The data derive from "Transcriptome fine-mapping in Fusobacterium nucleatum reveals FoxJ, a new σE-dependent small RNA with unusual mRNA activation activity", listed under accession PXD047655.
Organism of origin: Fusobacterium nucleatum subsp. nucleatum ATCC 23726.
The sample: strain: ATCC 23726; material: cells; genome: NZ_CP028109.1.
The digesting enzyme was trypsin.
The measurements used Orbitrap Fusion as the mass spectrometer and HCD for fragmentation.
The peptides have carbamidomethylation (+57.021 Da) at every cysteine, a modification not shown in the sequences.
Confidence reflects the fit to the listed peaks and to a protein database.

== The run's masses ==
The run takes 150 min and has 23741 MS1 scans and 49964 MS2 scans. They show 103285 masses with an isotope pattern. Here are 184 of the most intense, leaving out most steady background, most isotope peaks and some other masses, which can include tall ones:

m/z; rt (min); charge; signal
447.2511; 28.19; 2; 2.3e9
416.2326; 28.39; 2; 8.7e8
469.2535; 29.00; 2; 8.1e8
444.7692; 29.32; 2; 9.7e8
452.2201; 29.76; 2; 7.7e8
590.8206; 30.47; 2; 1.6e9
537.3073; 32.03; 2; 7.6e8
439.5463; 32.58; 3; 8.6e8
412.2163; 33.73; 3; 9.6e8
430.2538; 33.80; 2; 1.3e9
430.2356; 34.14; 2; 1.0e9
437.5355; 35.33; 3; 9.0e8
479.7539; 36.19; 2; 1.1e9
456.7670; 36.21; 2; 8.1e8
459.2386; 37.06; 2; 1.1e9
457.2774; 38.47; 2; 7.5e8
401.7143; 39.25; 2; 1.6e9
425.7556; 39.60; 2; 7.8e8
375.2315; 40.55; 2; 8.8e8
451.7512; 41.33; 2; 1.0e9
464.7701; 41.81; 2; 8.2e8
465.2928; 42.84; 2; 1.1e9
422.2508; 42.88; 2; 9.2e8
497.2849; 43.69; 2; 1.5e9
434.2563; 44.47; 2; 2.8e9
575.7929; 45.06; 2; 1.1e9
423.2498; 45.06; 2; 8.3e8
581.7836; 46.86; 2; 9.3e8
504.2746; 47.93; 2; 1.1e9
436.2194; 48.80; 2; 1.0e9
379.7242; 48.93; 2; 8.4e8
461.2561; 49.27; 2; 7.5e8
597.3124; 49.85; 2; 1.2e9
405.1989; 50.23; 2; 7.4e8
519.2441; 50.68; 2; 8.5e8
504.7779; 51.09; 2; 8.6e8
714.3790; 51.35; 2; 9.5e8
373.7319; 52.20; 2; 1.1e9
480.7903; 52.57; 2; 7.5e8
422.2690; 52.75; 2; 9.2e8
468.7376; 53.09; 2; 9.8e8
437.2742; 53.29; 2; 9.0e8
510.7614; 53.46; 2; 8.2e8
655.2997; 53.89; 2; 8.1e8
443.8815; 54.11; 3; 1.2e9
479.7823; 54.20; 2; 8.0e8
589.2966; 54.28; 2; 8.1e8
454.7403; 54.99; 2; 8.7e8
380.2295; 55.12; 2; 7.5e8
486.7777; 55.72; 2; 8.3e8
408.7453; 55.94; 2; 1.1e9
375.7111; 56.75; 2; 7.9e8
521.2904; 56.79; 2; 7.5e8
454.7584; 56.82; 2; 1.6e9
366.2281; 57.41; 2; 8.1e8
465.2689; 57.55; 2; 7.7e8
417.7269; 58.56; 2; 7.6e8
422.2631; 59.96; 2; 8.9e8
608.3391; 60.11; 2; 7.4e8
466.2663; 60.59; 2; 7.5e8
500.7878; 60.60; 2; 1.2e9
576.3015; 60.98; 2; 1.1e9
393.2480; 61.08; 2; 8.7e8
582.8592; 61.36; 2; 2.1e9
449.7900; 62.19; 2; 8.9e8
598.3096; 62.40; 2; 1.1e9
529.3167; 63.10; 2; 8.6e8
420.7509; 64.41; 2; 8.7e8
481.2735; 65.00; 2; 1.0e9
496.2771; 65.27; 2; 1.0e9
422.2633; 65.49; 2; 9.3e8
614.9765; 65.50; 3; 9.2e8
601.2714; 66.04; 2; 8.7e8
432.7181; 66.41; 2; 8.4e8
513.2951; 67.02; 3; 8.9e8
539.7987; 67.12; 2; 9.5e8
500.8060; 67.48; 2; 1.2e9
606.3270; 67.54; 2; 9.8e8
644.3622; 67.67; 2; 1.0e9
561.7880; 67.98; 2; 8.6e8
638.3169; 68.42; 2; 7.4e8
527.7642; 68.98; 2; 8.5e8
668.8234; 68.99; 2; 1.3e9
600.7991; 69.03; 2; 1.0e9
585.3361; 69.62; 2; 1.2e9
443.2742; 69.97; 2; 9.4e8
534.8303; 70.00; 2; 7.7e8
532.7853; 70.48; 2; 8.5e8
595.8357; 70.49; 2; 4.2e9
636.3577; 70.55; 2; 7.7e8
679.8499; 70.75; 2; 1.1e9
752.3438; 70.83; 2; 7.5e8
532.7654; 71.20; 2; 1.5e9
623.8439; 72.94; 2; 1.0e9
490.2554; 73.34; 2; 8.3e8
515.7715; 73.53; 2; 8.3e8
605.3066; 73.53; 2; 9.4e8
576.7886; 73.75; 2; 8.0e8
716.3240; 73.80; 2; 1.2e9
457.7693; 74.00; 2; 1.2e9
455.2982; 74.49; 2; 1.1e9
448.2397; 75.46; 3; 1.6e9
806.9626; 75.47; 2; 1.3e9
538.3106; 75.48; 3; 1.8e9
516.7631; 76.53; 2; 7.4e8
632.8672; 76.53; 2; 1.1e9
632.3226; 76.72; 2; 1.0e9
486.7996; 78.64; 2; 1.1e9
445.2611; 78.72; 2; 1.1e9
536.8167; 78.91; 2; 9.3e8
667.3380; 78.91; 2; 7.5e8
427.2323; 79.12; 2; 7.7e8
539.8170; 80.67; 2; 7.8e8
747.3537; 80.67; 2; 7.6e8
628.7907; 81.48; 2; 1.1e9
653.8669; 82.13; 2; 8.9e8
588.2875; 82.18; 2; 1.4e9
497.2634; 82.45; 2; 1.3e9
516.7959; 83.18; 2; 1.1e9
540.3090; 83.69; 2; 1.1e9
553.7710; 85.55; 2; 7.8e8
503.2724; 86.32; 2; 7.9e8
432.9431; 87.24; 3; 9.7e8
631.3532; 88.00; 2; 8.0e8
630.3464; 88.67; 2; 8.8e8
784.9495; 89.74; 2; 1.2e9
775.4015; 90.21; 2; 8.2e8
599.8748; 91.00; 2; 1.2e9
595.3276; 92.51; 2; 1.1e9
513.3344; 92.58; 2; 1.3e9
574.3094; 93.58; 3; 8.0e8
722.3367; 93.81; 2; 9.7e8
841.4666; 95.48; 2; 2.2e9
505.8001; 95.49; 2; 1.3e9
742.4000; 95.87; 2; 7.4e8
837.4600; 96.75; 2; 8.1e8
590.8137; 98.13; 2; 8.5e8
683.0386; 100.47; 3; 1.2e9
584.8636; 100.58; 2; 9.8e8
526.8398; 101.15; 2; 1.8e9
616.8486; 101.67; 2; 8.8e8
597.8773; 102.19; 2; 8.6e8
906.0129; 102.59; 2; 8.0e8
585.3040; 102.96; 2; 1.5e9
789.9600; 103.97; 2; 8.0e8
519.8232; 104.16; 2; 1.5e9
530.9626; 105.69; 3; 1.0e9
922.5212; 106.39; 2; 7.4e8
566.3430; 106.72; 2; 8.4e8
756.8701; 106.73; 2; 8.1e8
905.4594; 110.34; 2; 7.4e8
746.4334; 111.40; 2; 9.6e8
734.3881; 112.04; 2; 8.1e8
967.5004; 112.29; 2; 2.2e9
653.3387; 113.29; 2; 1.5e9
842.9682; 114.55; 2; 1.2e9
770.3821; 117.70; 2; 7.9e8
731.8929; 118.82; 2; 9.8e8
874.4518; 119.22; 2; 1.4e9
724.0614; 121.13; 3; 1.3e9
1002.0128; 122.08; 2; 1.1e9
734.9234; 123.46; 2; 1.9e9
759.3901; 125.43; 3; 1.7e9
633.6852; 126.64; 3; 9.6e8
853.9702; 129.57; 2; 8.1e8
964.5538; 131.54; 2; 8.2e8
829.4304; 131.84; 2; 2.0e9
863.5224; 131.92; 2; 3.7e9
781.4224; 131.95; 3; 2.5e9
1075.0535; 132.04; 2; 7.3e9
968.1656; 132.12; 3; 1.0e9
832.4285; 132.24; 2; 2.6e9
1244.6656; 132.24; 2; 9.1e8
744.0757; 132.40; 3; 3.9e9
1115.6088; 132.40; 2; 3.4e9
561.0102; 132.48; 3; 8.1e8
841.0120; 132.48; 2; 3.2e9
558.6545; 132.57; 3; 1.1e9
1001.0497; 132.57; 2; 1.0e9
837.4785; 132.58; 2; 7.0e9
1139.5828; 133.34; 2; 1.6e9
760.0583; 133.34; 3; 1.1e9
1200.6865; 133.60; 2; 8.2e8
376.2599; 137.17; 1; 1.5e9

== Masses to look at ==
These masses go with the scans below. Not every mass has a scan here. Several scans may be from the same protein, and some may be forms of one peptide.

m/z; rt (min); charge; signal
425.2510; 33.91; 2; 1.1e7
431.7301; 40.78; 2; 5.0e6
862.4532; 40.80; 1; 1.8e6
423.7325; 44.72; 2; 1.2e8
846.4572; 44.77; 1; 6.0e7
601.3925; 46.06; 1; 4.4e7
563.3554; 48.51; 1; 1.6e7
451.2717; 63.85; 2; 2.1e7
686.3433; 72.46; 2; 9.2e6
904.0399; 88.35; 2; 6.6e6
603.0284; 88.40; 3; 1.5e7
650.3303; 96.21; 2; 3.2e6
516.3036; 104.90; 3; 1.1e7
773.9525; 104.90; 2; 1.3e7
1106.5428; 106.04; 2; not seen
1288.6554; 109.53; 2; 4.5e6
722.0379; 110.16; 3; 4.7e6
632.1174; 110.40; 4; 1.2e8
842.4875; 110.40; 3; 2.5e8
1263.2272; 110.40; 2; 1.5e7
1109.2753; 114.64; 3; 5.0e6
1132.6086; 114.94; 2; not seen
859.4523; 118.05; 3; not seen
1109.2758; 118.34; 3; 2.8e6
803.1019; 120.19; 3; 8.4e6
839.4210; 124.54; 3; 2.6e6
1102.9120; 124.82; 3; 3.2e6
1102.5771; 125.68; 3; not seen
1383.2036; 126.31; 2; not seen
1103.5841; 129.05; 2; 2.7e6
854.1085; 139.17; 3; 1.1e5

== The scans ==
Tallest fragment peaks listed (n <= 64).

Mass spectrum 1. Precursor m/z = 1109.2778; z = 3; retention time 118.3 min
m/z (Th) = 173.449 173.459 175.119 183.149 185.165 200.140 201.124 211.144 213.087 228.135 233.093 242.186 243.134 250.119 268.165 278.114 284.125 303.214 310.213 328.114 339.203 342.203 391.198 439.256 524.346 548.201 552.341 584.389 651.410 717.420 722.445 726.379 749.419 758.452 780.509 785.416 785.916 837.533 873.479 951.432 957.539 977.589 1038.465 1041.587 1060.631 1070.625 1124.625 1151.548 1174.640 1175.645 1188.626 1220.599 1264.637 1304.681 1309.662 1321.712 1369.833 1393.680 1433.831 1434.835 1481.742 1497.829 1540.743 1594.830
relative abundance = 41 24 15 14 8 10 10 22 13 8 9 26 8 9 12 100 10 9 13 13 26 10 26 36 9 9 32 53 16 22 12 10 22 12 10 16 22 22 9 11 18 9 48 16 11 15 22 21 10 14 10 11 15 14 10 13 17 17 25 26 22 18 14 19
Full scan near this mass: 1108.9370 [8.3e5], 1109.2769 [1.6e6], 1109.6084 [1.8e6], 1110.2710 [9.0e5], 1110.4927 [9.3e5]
Ions assigned: 303.214: y2 +RK, 584.389: y5 +PAI, 780.509: y7 +PV, 837.533: y8 +G, 1041.587: y10 +GM[Oxidation], 278.114: b2 +YN, 391.198: b3 +L, 957.539: b8, 1070.625: b9 +I, 200.140: y3-NH3++, 977.589: y10-CH4SO, 1174.640: y24-H2O++, 250.119: a2, 268.165: internal VPA, 310.213: internal PLV, 342.203: internal LVE, 439.256: internal PLVE, 552.341: internal PLVEI, 651.410: internal PLVEIV
Peptide call: YNLKPLVEIVATGTGGVDPLIMGM[Oxidation]GPVPAIRK selected as M+3
ID confidence: highly likely
Next best: YNLKPLVEIVATGTGGVDPLIM[Oxidation]GMGPVPAIRK selected as M+3, less likely

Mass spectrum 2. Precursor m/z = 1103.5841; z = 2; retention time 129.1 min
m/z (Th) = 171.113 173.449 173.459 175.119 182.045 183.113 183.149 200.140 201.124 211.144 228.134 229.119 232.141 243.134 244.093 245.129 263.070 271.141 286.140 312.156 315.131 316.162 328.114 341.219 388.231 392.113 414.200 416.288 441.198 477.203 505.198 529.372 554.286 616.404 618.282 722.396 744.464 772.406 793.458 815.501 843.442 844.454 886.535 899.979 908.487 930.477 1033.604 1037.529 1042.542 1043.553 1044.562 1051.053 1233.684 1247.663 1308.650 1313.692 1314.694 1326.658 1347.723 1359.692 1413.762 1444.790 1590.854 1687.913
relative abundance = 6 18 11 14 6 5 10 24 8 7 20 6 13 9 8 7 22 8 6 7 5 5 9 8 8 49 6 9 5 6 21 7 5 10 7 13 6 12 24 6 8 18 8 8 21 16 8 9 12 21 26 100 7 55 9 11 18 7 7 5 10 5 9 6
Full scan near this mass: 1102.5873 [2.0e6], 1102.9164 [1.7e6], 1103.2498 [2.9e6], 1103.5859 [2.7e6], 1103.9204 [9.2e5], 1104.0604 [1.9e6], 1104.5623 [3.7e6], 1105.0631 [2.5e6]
Ions assigned: 416.288: y4, 529.372: y5 +L, 616.404: y6 +S, 744.464: y7 +Q, 815.501: y8 +A, 886.535: y9 +A, 1033.604: y10 +F, 1233.684: y12 +EA, 1347.723: y13 +N, 263.070: b2 +DM[Oxidation], 722.396: y14-NH3++
Peptide call: DM[Oxidation]QLIELNEAFAAQSLGVIK
ID confidence: highly likely
Next best: -

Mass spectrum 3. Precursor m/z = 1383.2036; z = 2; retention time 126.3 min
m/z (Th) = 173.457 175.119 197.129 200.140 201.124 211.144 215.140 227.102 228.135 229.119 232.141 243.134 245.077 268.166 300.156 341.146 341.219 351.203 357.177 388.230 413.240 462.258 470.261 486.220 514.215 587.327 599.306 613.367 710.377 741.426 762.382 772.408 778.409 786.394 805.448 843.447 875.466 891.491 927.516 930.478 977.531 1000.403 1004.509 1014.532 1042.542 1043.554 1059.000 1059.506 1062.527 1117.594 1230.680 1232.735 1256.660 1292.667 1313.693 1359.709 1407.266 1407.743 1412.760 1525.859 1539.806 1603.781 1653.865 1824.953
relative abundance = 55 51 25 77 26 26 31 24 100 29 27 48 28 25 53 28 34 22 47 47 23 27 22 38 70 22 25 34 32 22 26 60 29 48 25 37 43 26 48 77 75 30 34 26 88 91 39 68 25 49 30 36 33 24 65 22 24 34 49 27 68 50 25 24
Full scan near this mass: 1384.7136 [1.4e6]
Ions assigned: 175.119: y1 +R, 232.141: y2 +G, 388.230: y4 +GV, 587.327: y6 +AQ, 772.408: y8 +GQ, 843.447: y9 +A, 930.478: y10 +S, 1043.554: y11 +L, 1256.660: y13 +NV, 1313.693: y14 +G, 1412.760: y15 +V, 1525.859: y16 +I
Peptide call: ETGVDPANIDEVIVGNVLSAGQAQGVGR
ID confidence: highly likely
Next best: -

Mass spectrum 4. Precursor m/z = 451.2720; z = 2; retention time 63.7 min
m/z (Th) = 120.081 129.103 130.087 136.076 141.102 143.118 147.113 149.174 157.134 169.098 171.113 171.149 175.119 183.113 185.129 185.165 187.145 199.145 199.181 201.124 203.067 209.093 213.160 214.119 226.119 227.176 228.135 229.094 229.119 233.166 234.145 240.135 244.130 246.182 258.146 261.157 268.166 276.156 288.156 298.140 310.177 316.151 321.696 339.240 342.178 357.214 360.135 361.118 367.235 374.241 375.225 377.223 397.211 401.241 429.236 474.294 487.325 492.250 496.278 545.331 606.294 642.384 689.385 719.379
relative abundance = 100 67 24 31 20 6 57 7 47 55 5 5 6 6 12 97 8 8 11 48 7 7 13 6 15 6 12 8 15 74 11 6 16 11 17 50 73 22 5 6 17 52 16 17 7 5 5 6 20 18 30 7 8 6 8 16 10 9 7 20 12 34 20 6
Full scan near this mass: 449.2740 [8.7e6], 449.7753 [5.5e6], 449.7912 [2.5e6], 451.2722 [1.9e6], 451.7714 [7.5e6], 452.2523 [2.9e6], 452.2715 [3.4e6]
Ions assigned: 147.113: y1 +K, 261.157: y2 +N, 374.241: y3 +L, 487.325: y4 +I, 689.385: y6 +SD, 213.160: b2 +VI, 129.103: y1-H2O, 130.087: y1-NH3, 244.130: y2-NH3, 357.214: y3-NH3, 397.211: b4-H2O, 185.165: a2, 298.140: internal ISD-H2O, 316.151: internal ISD, 429.236: internal ISDI
Peptide call: VISDILNK
ID confidence: almost certain
Next best: -

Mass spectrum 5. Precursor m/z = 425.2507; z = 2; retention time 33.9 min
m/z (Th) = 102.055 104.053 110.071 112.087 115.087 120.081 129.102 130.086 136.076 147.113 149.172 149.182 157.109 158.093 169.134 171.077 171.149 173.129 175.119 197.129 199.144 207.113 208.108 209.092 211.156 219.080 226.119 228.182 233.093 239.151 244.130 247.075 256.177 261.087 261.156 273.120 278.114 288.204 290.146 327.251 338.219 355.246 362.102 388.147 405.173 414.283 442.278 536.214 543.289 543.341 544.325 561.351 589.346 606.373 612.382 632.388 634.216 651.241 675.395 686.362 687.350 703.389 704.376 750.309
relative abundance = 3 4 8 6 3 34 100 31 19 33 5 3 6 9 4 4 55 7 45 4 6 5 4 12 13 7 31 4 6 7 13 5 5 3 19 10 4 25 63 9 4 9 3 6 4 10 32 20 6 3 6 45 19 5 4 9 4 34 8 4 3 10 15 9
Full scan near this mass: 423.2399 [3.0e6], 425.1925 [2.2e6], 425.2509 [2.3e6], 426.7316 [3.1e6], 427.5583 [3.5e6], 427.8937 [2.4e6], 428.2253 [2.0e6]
Ions assigned: 147.113: y1 +K, 261.156: y2 +N, 256.177: b2 +RV, 355.246: b3 +V, 442.278: b4 +S, 589.346: b5 +F, 703.389: b6 +N, 129.102: y1-H2O, 130.086: y1-NH3, 244.130: y2-NH3, 239.151: b2-NH3, 338.219: b3-NH3, 686.362: b6-NH3, 228.182: a2, 327.251: a3, 414.283: a4, 561.351: a5, 675.395: a6, 112.087: immonium R-NH3, 120.081: immonium F
Peptide call: RVVSFNK
ID confidence: almost certain
Next best: -

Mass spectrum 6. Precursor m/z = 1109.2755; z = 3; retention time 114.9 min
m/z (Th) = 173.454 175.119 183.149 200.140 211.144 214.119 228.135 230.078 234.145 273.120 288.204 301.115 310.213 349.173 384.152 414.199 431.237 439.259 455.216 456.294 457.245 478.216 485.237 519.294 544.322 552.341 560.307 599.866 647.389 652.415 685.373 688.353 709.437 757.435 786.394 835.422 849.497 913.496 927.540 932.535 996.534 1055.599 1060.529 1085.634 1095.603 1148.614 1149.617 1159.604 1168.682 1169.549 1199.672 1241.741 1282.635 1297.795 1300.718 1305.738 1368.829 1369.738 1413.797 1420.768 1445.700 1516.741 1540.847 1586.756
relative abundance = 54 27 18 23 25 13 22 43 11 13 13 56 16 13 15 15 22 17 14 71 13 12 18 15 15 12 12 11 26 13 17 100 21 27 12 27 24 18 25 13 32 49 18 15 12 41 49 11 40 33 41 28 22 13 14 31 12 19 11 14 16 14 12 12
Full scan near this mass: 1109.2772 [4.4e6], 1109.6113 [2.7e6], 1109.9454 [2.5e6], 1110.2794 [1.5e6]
Ions assigned: 175.119: y1 +R, 288.204: y2 +I, 456.294: y4 +PA, 652.415: y6 +PV, 709.437: y7 +G, 913.496: y9 +GM[Oxidation], 519.294: b4, 647.389: b5 +K, 1085.634: b9, 599.866: b10++ +I, 1297.795: b11 +V, 1368.829: b12 +A, 849.497: y9-CH4SO
Peptide call: KYNLKPLVEIVATGTGGVDPLIMGM[Oxidation]GPVPAIR selected as M+3
ID confidence: highly likely
Next best: KYNLKPLVEIVATGTGGVDPLIM[Oxidation]GMGPVPAIR selected as M+3, less likely

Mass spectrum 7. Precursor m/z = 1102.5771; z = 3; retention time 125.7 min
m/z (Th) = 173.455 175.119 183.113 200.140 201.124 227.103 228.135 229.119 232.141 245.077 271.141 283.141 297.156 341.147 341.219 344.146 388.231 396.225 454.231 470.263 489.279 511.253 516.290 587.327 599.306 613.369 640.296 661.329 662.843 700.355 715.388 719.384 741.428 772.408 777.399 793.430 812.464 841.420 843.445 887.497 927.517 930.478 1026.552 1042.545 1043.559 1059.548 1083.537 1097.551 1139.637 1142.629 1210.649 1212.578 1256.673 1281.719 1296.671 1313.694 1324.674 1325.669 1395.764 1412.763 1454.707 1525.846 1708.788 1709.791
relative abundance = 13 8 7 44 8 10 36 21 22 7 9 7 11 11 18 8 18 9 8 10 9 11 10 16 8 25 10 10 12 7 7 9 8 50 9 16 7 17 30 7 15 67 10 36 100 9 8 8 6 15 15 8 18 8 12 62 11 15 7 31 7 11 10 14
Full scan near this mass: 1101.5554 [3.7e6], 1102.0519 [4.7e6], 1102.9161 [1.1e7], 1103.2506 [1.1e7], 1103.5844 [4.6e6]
Ions assigned: 175.119: y1 +R, 232.141: y2 +G, 388.231: y4 +GV, 516.290: y5 +Q, 587.327: y6 +A, 715.388: y7 +Q, 772.408: y8 +G, 843.445: y9 +A, 930.478: y10 +S, 1043.559: y11 +L, 1142.629: y12 +V, 1256.673: y13 +N, 1313.694: y14 +G, 1412.763: y15 +V, 1525.846: y16 +I, 228.135: b2 +NI, 341.219: b3 +L, 470.263: b4 +E, 599.306: b5 +E, 700.355: b6 +T, 927.517: b8 +KV, 1042.545: b9 +D, 1324.674: b12 +PAN, 662.843: b12++, 719.384: b13++ +I, 841.420: b15++ +DE, 1296.671: y14-NH3, 200.140: a2, 183.113: internal LS-H2O, 201.124: internal LS, 229.119: internal ID, 245.077: internal DE, 271.141: internal VGN, 283.141: internal PAN, 344.146: internal DEV, 396.225: internal PANI, 511.253: internal PANID, 640.296: internal PANIDE, 1325.669: b12 iso1
Peptide call: NILEETKVDPANIDEVIVGNVLSAGQAQGVGR
ID confidence: highly likely
Next best: -

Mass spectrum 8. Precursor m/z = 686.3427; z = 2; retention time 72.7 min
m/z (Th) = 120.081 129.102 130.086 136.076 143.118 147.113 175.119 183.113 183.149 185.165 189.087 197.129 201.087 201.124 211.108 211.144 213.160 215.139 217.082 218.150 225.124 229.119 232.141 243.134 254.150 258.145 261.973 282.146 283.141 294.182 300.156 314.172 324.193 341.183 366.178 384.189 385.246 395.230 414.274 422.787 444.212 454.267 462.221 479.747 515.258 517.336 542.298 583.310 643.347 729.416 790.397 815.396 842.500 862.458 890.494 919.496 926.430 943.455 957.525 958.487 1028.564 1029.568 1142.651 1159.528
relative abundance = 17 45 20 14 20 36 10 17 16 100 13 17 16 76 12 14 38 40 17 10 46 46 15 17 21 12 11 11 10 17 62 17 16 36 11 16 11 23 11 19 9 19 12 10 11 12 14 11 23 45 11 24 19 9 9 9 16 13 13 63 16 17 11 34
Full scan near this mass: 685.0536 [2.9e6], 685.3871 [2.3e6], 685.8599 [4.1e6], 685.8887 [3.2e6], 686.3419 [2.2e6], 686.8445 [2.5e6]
Ions assigned: 147.113: y1 +K, 294.182: y2 +F, 395.230: y3 +T, 542.298: y4 +F, 643.347: y5 +T, 815.396: y7 +GD, 943.455: y8 +Q, 1159.528: y10 +SE, 213.160: b2 +IV, 129.102: y1-H2O, 130.086: y1-NH3, 926.430: y8-NH3, 185.165: a2, 444.212: internal VSEQ, 120.081: immonium F
Peptide call: IVSEQGDTFTFK
ID confidence: almost certain
Next best: -
Looks chimeric with: EVLADLPDKIEK, 2+, precursor 685.38. Ions: 229.119: b2, 517.336: y4, 729.416: y6, 842.500: y7, 957.525: y8, 1028.564: y9

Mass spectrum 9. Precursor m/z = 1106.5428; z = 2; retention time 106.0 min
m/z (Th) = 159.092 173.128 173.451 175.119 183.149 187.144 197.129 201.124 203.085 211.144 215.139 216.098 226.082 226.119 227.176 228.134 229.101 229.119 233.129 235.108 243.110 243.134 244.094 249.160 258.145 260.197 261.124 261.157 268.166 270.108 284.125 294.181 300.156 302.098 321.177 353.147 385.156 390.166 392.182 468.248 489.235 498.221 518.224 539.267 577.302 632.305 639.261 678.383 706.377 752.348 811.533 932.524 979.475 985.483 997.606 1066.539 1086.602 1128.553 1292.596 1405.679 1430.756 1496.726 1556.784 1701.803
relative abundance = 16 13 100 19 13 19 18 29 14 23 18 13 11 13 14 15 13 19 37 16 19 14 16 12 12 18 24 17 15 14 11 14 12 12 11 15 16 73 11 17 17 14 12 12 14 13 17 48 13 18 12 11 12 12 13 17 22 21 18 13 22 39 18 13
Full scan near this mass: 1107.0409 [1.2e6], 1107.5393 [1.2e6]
Ions assigned: 639.261: y6, 752.348: y7 +I, 979.475: y9 +NI, 1496.726: y14, 228.134: b3 +AGV, 261.124: y2-NH3, 1556.784: b15-NH3
Peptide call: AGVPYEVPAYSVNIICGSGMK
ID confidence: highly likely
Next best: -

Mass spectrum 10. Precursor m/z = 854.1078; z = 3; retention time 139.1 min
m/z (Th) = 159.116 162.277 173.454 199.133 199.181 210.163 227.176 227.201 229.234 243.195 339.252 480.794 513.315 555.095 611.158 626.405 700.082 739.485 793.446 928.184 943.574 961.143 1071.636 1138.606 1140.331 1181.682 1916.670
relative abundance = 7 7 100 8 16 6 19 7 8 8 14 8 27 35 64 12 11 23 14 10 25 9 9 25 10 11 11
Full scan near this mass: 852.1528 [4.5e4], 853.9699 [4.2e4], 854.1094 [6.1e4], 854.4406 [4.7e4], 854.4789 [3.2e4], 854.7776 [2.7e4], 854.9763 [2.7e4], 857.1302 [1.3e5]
Ions assigned: 513.315: y5, 626.405: y6 +L, 739.485: y7 +I, 943.574: y9 +GF, 1071.636: y11 +GA
Peptide call: AGEADLVIAGGTESMSGAGFILPGAIR
ID confidence: about even
Next best: -

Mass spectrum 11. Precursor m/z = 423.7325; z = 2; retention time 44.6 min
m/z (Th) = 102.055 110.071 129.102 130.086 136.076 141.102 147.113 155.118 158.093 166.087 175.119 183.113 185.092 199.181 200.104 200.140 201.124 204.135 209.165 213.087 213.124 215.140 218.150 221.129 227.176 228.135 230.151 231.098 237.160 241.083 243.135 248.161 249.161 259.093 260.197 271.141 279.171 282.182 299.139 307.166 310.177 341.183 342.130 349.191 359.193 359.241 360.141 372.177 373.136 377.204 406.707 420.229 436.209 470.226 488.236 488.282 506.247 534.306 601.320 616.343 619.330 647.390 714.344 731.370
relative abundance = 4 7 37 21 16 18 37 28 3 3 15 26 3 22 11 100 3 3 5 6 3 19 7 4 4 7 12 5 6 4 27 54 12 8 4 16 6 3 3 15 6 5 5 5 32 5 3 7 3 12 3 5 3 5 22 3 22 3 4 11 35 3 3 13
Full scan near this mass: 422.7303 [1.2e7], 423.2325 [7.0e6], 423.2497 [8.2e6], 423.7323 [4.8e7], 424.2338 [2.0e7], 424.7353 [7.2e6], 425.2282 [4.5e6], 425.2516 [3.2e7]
Ions assigned: 147.113: y1 +K, 248.161: y2 +T, 377.204: y3 +E, 506.247: y4 +E, 619.330: y5 +L, 228.135: b2 +NI, 129.102: y1-H2O, 130.086: y1-NH3, 230.151: y2-H2O, 359.193: y3-H2O, 488.236: y4-H2O, 601.320: y5-H2O, 200.140: a2, 199.181: internal IL-CO, 213.087: internal ET-H2O, 215.140: internal LE-CO, 227.176: internal IL, 231.098: internal ET, 241.083: internal EE-H2O, 243.135: internal LE, 259.093: internal EE, 342.130: internal EET-H2O, 360.141: internal EET, 372.177: internal LEE, 102.055: immonium E
Peptide call: NILEETK
ID confidence: almost certain
Next best: -

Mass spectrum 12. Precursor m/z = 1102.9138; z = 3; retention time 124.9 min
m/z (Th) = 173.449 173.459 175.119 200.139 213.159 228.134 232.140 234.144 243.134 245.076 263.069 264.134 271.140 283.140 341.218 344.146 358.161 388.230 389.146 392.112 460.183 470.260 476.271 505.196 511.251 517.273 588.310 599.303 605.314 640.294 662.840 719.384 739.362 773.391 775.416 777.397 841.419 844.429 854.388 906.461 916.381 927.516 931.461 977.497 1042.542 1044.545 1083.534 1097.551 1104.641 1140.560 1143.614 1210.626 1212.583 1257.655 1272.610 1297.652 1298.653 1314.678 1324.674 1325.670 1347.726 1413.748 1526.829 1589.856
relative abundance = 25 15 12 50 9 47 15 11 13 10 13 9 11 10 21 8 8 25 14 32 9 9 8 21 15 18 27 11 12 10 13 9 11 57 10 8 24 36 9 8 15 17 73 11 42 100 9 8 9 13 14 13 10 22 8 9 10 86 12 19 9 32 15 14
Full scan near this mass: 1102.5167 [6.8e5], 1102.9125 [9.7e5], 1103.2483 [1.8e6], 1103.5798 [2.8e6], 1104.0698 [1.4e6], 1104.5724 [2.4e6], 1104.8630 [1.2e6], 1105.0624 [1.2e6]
Compared with scan 7, the neutral mass is about 1.01 Da heavier. The peaks in common include scan 7's b9, b12, b12++, b13++, b15++, y1, y2 and y4. Moved by the same mass: that scan's y12 to 1143.614, y14 to 1314.678, y15 to 1413.748, y16 to 1526.829.
Ions assigned: 175.119: y1 +R, 232.140: y2 +G, 388.230: y4 +GV, 517.273: y5 +Q[Deamidated], 588.310: y6 +A, 773.391: y8 +GQ, 844.429: y9 +A, 931.461: y10 +S, 1044.545: y11 +L, 1143.614: y12 +V, 1257.655: y13 +N, 1314.678: y14 +G, 1413.748: y15 +V, 1526.829: y16 +I, 228.134: b2 +NI, 341.218: b3 +L, 470.260: b4 +E, 599.303: b5 +E, 927.516: b8 +TKV, 1042.542: b9 +D, 1210.626: b11 +PA, 1324.674: b12 +N, 662.840: b12++, 719.384: b13++ +I, 841.419: b15++ +DE, 1297.652: y14-NH3, 200.139: a2, 213.159: internal VI, 243.134: internal LE, 245.076: internal DE, 271.140: internal VGN, 283.140: internal PAN, 344.146: internal DEV, 358.161: internal IDE, 511.251: internal PANID, 640.294: internal PANIDE, 1298.653: y14-NH3 iso1, 1325.670: b12 iso1
Peptide call: NILEETKVDPANIDEVIVGNVLSAGQAQ[Deamidated]GVGR
ID confidence: almost certain
Next best: -

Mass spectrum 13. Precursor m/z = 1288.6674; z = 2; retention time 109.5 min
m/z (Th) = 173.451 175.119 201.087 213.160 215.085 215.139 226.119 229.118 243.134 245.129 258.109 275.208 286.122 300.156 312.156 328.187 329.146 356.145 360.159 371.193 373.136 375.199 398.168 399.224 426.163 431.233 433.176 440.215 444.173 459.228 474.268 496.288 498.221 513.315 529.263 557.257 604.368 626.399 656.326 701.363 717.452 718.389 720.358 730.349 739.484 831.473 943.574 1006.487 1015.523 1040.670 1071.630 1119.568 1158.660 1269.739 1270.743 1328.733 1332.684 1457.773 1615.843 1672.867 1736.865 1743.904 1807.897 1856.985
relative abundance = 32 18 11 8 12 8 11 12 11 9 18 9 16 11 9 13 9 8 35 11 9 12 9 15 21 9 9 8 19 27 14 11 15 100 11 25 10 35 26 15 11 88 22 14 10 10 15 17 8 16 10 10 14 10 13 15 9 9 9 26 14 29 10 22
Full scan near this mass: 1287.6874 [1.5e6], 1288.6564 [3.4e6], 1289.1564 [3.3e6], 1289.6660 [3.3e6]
Ions assigned: 175.119: y1 +R, 513.315: y5, 626.399: y6 +L, 739.484: y7 +I, 943.574: y9 +GF, 1071.630: y11 +GA, 1158.660: y12 +S, 1736.865: y18, 1807.897: y19 +A, 258.109: b3 +AGE, 329.146: b4 +A, 444.173: b5 +D, 557.257: b6 +L, 656.326: b7 +V, 496.288: y5-NH3, 1328.733: y14-CH4SO, 1457.773: y15-CH4SO, 1615.843: y17-CH4SO, 1672.867: y18-CH4SO, 1743.904: y19-CH4SO, 1856.985: y20-CH4SO, 426.163: b5-H2O, 529.263: a6, 226.119: internal PGA, 300.156: internal ADL, 328.187: internal DLV, 373.136: internal GEAD, 399.224: internal ADLV
Peptide call: AGEADLVIAGGTESM[Oxidation]SGAGFILPGAIR
ID confidence: highly likely
Next best: -

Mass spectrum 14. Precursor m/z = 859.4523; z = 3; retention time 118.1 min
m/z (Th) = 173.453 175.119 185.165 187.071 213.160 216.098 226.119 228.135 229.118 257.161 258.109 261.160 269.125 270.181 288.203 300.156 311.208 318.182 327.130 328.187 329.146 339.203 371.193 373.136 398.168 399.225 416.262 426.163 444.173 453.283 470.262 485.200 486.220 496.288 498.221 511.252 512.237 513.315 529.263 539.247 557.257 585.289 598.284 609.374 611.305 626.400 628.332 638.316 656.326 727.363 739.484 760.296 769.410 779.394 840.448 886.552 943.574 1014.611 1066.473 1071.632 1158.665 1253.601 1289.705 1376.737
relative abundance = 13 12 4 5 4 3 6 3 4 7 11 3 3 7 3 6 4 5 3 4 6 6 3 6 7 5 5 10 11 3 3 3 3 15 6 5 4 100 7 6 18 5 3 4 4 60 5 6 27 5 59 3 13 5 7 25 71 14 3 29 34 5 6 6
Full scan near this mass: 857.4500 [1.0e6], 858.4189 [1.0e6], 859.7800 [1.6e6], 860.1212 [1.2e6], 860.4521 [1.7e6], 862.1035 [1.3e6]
Ions assigned: 175.119: y1 +R, 288.203: y2 +I, 416.262: y4 +GA, 513.315: y5 +P, 257.161: y5++, 626.400: y6 +L, 739.484: y7 +I, 886.552: y8 +F, 943.574: y9 +G, 1014.611: y10 +A, 1071.632: y11 +G, 1158.665: y12 +S, 258.109: b3 +AGE, 329.146: b4 +A, 444.173: b5 +N[Deamidated], 557.257: b6 +L, 656.326: b7 +V, 769.410: b8 +I, 840.448: b9 +A, 496.288: y5-NH3, 609.374: y6-NH3, 426.163: b5-H2O, 539.247: b6-H2O, 638.316: b7-H2O, 1253.601: b14-H2O, 529.263: a6, 628.332: a7, 185.165: internal LV-CO, 187.071: internal GE, 213.160: internal LV, 216.098: internal GGT, 226.119: internal PGA, 229.118: internal N[Deamidated]L, 261.160: internal FI, 300.156: internal AN[Deamidated]L, 318.182: internal GFI, 328.187: internal N[Deamidated]LV, 339.203: internal LPGA, 373.136: internal GEAN[Deamidated], 399.225: internal AN[Deamidated]LV
Peptide call: AGEAN[Deamidated]LVIAGGTESM[Oxidation]SGAGFILPGAIR
ID confidence: highly likely
Next best: -

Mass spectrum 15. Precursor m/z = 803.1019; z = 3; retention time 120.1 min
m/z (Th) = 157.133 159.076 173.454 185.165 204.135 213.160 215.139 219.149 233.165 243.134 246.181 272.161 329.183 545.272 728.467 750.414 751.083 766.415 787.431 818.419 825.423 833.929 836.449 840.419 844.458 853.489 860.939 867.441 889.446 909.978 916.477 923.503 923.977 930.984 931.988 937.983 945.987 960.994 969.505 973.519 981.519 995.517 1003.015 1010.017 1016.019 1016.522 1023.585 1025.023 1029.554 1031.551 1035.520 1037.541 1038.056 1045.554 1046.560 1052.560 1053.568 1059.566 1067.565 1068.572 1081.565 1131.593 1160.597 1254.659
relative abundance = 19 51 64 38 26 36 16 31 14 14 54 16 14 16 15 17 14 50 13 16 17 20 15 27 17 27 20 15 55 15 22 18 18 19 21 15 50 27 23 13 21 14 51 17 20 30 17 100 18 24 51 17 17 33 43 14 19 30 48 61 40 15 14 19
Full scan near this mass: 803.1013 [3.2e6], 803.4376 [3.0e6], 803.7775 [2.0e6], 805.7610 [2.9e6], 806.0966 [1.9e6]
Ions assigned: 246.181: y2 +VK, 728.467: y7, 1035.520: y10 +PGD[Cation:Ca], 787.431: y15++, 1068.572: y21++, 750.414: y22+++ +I, 159.076: b2 +SA, 272.161: b3 +I, 329.183: b4 +G, 1131.593: b12, 840.419: b17++, 960.994: b20++ +LGA, 1025.023: b21++ +Q, 1081.565: b22++ +I, 1031.551: y20-NH3++, 1059.566: y21-H2O++, 545.272: b6-H2O, 916.477: b19-H2O++, 1016.019: b21-H2O++, 1016.522: b21-H2O++ iso1
Peptide call: SAIGSFLGTLSPLKPGDLGAQIVK with a calcium ion in place of two protons (+37.947 Da) (unlocalised)
ID confidence: about even
Next best: -

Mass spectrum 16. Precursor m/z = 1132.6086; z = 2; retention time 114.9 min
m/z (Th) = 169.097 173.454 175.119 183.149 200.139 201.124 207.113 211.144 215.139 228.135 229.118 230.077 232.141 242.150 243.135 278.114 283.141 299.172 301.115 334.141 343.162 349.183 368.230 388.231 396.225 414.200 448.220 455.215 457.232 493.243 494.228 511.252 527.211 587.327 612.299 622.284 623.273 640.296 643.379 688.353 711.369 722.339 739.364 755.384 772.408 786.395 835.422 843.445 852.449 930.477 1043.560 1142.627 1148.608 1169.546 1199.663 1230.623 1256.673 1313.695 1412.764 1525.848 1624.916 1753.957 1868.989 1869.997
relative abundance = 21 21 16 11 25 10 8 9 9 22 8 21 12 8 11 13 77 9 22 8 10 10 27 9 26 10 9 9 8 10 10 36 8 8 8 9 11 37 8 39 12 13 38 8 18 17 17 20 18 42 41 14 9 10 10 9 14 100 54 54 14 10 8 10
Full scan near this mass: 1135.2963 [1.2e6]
Compared with scan 3, the neutral mass is about 501.19 Da lighter. Shared peaks include scan 3's y8, y9, y10, y11, y13, y14, y15 and y16.
Ions assigned: 175.119: y1 +R, 232.141: y2 +G, 388.231: y4 +GV, 587.327: y6 +AQ, 772.408: y8 +GQ, 843.445: y9 +A, 930.477: y10 +S, 1043.560: y11 +L, 1142.627: y12 +V, 1256.673: y13 +N, 1313.695: y14 +G, 1412.764: y15 +V, 1525.848: y16 +I, 1624.916: y17 +V, 1753.957: y18 +E, 1868.989: y19 +D, 169.097: b2 +PA, 283.141: b3 +N, 396.225: b4 +I, 511.252: b5 +D, 640.296: b6 +E, 739.364: b7 +V, 852.449: b8 +I, 755.384: y8-NH3, 493.243: b5-H2O, 494.228: b5-NH3, 622.284: b6-H2O, 623.273: b6-NH3, 722.339: b7-NH3, 835.422: b8-NH3, 368.230: a4, 612.299: a6, 711.369: a7, 200.139: internal NI-CO, 201.124: internal LS, 228.135: internal NI, 229.118: internal ID, 299.172: internal ANI, 343.162: internal NID, 414.200: internal ANID, 457.232: internal IDEV, 1869.997: y19 iso1
Peptide call: PANIDEVIVGNVLSAGQAQGVGR
ID confidence: almost certain
Next best: -

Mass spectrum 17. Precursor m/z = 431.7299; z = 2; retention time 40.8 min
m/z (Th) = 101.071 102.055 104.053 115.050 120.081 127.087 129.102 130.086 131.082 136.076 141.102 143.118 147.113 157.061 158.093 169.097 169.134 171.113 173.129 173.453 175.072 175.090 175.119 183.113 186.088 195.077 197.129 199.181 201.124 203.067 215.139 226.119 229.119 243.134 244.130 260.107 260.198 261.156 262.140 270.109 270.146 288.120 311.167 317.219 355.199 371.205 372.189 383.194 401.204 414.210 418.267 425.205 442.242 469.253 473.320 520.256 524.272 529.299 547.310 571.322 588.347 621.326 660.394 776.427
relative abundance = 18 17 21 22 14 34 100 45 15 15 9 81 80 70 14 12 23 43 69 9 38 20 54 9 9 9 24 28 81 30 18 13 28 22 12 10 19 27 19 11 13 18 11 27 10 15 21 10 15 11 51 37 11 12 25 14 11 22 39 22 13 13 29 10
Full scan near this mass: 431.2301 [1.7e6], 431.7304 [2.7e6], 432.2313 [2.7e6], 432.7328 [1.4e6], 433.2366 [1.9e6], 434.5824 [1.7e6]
Ions assigned: 147.113: y1 +K, 260.198: y2 +I, 317.219: y3 +G, 418.267: y4 +T, 547.310: y5 +E, 660.394: y6 +I, 203.067: b2 +SD, 129.102: y1-H2O, 130.086: y1-NH3, 201.124: y4-NH3++, 529.299: y5-H2O, 175.072: a2, 270.109: internal ETG-H2O, 288.120: internal ETG, 401.204: internal IETG, 102.055: immonium E
Peptide call: SDIETGIK
ID confidence: almost certain
Next best: -

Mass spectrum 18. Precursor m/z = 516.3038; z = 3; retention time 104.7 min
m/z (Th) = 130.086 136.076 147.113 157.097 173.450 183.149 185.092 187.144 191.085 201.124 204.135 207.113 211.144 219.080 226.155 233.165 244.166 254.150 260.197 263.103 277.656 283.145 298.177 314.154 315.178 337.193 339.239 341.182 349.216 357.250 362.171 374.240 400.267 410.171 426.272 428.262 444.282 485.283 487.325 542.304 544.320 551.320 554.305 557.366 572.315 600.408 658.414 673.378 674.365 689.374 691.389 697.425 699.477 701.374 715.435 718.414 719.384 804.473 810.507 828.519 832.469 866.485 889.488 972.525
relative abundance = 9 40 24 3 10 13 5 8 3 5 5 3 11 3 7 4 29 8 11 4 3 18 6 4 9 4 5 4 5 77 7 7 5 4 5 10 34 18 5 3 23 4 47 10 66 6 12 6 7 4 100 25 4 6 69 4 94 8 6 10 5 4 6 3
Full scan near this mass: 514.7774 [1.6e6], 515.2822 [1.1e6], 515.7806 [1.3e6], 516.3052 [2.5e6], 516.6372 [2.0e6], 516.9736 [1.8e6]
Ions assigned: 147.113: y1 +K, 260.197: y2 +L, 357.250: y3 +P, 444.282: y4 +S, 557.366: y5 +L, 658.414: y6 +T, 715.435: y7 +G, 828.519: y8 +L, 315.178: b3 +RSA, 428.262: b4 +I, 485.283: b5 +G, 572.315: b6 +S, 719.384: b7 +F, 832.469: b8 +L, 889.488: b9 +G, 130.086: y1-NH3, 339.239: y3-H2O, 426.272: y4-H2O, 697.425: y7-H2O, 349.216: y7-H2O++, 810.507: y8-H2O, 551.320: y11-H2O++, 554.305: b6-H2O, 277.656: b6-H2O++, 701.374: b7-H2O, 972.525: b10-H2O, 400.267: a4, 544.320: a6, 691.389: a7, 804.473: a8, 157.097: internal SP-CO, 183.149: internal PL-CO, 185.092: internal SP, 201.124: internal LS, 211.144: internal PL, 298.177: internal LSP
Peptide call: RSAIGSFLGTLSPLK
ID confidence: almost certain
Next best: -

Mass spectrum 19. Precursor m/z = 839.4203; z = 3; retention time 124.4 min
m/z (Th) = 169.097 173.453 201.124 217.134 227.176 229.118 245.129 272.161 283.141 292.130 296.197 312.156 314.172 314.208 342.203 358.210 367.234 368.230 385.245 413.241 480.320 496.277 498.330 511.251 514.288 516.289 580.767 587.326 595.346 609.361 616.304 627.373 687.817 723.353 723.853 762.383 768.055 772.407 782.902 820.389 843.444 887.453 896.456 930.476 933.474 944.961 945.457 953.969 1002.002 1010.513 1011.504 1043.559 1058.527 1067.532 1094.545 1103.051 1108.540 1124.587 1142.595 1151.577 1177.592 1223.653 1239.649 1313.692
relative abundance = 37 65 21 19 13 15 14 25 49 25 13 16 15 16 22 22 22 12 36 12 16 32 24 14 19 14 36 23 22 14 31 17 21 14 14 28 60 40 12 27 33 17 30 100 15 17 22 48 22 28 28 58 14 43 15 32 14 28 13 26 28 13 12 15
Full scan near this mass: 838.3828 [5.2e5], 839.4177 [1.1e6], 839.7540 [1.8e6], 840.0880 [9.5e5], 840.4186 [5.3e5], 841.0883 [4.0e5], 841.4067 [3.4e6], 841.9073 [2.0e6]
Compared with scan 3, the neutral mass is about 249.15 Da lighter. Recurring here: scan 3's y6, y8, y9, y10, y11 and y14.
Ions assigned: 516.289: y5, 587.326: y6 +A, 772.407: y8 +GQ, 843.444: y9 +A, 930.476: y10 +S, 1043.559: y11 +L, 1313.692: y14 +GNV, 896.456: y18++, 953.969: y19++ +D, 1010.513: y20++ +I, 1067.532: y21++ +N, 1103.051: y22++ +A, 1151.577: y23++ +P, 768.055: y23+++, 312.156: b3 +VDP, 1239.649: y13-NH3, 887.453: y18-H2O++, 944.961: y19-H2O++, 945.457: y19-NH3++, 1002.002: y20-NH3++, 1058.527: y21-H2O++, 1094.545: y22-NH3++, 272.161: internal LSA, 283.141: internal PAN, 511.251: internal PANID
Peptide call: VDPANIDEVIVGNVLSAGQAQGVGR plus a calcium ion in place of two protons (+37.947 Da), site not determined
ID confidence: highly likely
Next best: -

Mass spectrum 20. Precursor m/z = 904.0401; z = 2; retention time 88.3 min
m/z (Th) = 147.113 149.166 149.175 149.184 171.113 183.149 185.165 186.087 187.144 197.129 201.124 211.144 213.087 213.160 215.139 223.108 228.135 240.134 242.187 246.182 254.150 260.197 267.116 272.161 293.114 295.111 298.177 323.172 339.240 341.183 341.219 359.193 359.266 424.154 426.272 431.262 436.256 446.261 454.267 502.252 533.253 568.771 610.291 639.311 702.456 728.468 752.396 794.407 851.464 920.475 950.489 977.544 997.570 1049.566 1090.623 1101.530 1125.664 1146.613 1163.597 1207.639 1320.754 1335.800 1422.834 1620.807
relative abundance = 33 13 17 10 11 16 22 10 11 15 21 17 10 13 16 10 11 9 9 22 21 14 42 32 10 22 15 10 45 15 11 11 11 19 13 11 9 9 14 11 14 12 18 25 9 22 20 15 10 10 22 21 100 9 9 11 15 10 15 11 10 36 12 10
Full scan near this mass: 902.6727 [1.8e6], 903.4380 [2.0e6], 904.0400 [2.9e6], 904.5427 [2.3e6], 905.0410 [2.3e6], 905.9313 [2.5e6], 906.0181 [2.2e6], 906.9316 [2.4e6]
Ions assigned: 147.113: y1 +K, 246.182: y2 +V, 359.266: y3 +I, 728.468: y7, 997.570: y10 +PGD, 1125.664: y11 +K, 1335.800: y13 +PL, 1422.834: y14 +S, 171.113: b2 +LG, 272.161: b3 +T, 1320.754: b14, 254.150: b3-H2O, 454.267: b5-H2O, 298.177: internal LSP, 339.240: internal PLK, 341.219: internal QIV, 359.193: internal GTLS, 426.272: internal SPLK
Peptide call: LGTLSPLKPGDLGAQIVK
ID confidence: almost certain
Next best: -

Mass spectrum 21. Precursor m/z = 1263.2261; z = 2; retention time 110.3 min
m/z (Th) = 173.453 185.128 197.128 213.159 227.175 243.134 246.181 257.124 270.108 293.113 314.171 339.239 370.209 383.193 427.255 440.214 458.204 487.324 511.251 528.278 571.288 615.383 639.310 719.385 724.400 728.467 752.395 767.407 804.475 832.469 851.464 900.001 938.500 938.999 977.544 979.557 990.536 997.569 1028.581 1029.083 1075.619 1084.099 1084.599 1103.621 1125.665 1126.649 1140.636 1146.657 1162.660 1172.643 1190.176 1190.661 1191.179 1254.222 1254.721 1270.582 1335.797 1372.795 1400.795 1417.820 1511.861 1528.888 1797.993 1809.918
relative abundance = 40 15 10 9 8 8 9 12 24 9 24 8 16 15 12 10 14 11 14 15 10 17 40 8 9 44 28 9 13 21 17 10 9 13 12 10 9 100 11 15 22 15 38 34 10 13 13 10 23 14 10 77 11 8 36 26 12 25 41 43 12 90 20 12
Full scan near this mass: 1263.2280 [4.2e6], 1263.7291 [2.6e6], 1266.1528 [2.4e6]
Compared with scan 20, this peptide measures about 718.37 Da heavier. Recurring here: that scan's y2, y7, y10, y11 and y13. Shifted by that mass: scan 20's b3 to 990.536 (b10 here).
Ions assigned: 246.181: y2 +VK, 487.324: y4 +QI, 615.383: y6 +GA, 728.467: y7 +L, 997.569: y10 +PGD, 1125.665: y11 +K, 1335.797: y13 +PL, 719.385: b7, 832.469: b8 +L, 990.536: b10 +GT, 1103.621: b11 +L, 1190.661: b12 +S, 1400.795: b14 +PL, 1528.888: b15 +K, 1797.993: b18 +PGD, 1084.099: b22++, 1140.636: b23++ +I, 1190.176: b24++ +V, 979.557: y10-H2O, 1172.643: b12-H2O, 1511.861: b15-NH3, 804.475: b16-H2O++, 1162.660: a12, 1372.795: a14, 1254.222: precursor-H2O++, 1254.721: precursor-NH3++, 185.128: internal AI, 213.159: internal IV, 257.124: internal GAQ, 270.108: internal PGD, 339.239: internal PLK, 370.209: internal LGAQ, 383.193: internal PGDL, 440.214: internal PGDLG, 511.251: internal PGDLGA, 1084.599: b22++ iso1
Peptide call: RSAIGSFLGTLSPLKPGDLGAQIVK
ID confidence: almost certain
Next best: -

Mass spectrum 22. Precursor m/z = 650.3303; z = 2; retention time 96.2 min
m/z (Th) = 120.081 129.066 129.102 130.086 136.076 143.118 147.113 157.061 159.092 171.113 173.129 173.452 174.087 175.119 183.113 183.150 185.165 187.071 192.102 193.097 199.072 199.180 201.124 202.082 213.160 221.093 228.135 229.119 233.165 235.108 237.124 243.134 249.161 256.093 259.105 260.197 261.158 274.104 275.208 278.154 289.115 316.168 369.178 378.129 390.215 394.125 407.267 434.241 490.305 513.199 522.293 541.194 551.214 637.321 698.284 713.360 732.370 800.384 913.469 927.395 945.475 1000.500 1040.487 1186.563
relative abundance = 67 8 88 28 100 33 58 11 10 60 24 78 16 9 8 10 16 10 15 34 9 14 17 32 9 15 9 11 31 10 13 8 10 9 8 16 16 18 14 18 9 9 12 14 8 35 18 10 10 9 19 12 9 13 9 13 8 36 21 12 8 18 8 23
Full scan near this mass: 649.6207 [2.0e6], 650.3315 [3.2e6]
Ions assigned: 147.113: y1 +K, 260.197: y2 +I, 407.267: y3 +F, 522.293: y4 +D, 637.321: y5 +D, 800.384: y6 +Y, 913.469: y7 +I, 1000.500: y8 +S, 1186.563: y10 +GE, 171.113: b2 +IG, 129.102: y1-H2O, 130.086: y1-NH3, 369.178: b4-H2O, 143.118: a2, 256.093: internal GES-H2O, 274.104: internal GES, 378.129: internal DDF, 394.125: internal YDD, 541.194: internal YDDF, 120.081: immonium F, 136.076: immonium Y
Peptide call: IGESIYDDFIK
ID confidence: almost certain
Next best: -

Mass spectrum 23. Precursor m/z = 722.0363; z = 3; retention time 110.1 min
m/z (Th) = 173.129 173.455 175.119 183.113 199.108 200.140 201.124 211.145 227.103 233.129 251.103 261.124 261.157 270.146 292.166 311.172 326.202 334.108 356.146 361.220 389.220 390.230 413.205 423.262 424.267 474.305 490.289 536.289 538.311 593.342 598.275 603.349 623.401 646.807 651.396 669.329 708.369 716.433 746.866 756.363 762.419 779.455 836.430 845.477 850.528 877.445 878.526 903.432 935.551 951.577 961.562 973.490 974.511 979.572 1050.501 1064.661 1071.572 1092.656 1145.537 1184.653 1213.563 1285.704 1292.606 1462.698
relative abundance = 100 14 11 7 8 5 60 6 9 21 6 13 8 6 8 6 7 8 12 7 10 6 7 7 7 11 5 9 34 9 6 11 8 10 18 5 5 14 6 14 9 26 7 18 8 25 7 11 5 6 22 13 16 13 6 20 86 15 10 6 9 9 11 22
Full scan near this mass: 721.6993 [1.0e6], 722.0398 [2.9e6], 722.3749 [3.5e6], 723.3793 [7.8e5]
Ions assigned: 423.262: y3 +YIK, 669.329: y5 +MD, 756.363: y6 +S, 903.432: y7 +F, 1050.501: y8 +F, 1462.698: y12, 201.124: b2 +TV, 973.490: y16-H2O++, 183.113: b2-H2O, 173.129: a2, 334.108: internal SMD, 389.220: internal PYK, 413.205: internal PSVE
Peptide call: TVLPYKPSVEFFSMDYIK
ID confidence: highly likely
Next best: SLSAQALSIFGDHQDIYAAR selected as M+1, less likely
Looks chimeric with: RGPLNIQVTLPEEIEISVR, 3+, precursor 721.74. Ions: 175.119: y1, 361.220: y3, 424.267: b4, 474.305: y4, 538.311: b5, 603.349: y5, 651.396: b6, 716.433: y6, 779.455: b7, 845.477: y7, 878.526: b8, 979.572: b9, 1071.572: y9, 1092.656: b10, 1184.653: y10, 1285.704: y11

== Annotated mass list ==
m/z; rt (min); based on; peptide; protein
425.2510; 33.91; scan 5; RVVSFNK; DUF4299 domain-containing protein (D5RDS1)
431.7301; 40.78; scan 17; SDIETGIK; DUF4299 domain-containing protein (D5RDS1)
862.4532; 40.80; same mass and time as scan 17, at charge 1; SDIETGIK; DUF4299 domain-containing protein (D5RDS1)
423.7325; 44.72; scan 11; NILEETK; atoB
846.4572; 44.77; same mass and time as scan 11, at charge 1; NILEETK; atoB
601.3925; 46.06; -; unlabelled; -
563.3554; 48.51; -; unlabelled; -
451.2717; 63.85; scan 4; VISDILNK; DUF4299 domain-containing protein (D5RDS1)
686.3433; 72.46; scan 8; IVSEQGDTFTFK; DUF4299 domain-containing protein (D5RDS1)
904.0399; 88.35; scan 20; LGTLSPLKPGDLGAQIVK; atoB
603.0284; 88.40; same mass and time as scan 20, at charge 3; LGTLSPLKPGDLGAQIVK; atoB
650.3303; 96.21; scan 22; IGESIYDDFIK; DUF4299 domain-containing protein (D5RDS1)
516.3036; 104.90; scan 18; RSAIGSFLGTLSPLK; atoB
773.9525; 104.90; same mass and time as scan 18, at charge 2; RSAIGSFLGTLSPLK; atoB
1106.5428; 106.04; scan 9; AGVPYEVPAYSVNIICGSGMK; a variant or close relative of atoB
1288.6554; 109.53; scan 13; AGEADLVIAGGTESM[Oxidation]SGAGFILPGAIR; atoB
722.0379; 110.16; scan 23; TVLPYKPSVEFFSMDYIK; DUF4299 domain-containing protein (D5RDS1)
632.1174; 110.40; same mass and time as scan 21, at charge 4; RSAIGSFLGTLSPLKPGDLGAQIVK; atoB
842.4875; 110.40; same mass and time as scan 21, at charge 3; RSAIGSFLGTLSPLKPGDLGAQIVK; atoB
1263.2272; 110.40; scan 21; RSAIGSFLGTLSPLKPGDLGAQIVK; atoB
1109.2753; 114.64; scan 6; KYNLKPLVEIVATGTGGVDPLIMGM[Oxidation]GPVPAIR selected as M+3 (site uncertain); a variant or close relative of atoB
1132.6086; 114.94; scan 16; PANIDEVIVGNVLSAGQAQGVGR; atoB
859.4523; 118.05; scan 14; AGEAN[Deamidated]LVIAGGTESM[Oxidation]SGAGFILPGAIR; a variant or close relative of atoB
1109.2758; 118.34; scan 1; YNLKPLVEIVATGTGGVDPLIMGM[Oxidation]GPVPAIRK selected as M+3 (site uncertain); a variant or close relative of atoB
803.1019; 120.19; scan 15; SAIGSFLGTLSPLKPGDLGAQIVK and a calcium ion in place of two protons (+37.947 Da), position not fixed by the fragments (only a guess); atoB, if the peptide is right
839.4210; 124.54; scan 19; VDPANIDEVIVGNVLSAGQAQGVGR, carrying a calcium ion in place of two protons (+37.947 Da) at an undetermined site; atoB
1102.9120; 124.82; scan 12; NILEETKVDPANIDEVIVGNVLSAGQAQ[Deamidated]GVGR; atoB
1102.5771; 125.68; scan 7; NILEETKVDPANIDEVIVGNVLSAGQAQGVGR; atoB
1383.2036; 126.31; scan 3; ETGVDPANIDEVIVGNVLSAGQAQGVGR; a variant or close relative of atoB
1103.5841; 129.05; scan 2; DM[Oxidation]QLIELNEAFAAQSLGVIK; a variant or close relative of atoB
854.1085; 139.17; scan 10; AGEADLVIAGGTESMSGAGFILPGAIR (uncertain); atoB, if the peptide is right

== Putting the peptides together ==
- Scans 1, 2, 3, 6, 7, 9, 11, 12, 13, 14, 16, 18, 19, 20 and 21: 14 peptides of Acetyl-CoA C-acetyltransferase (atoB, D5RE94) or of its close relatives. Scans 10 and 15 may belong here too.
- Scans 4, 5, 8, 17, 22 and 23: 6 peptides of DUF4299 domain-containing protein (HMPREF0397_1356, D5RDS1). These scans cover residues 120-131, 140-155, 171-177, 233-250 and 277-287 of its 317 residues.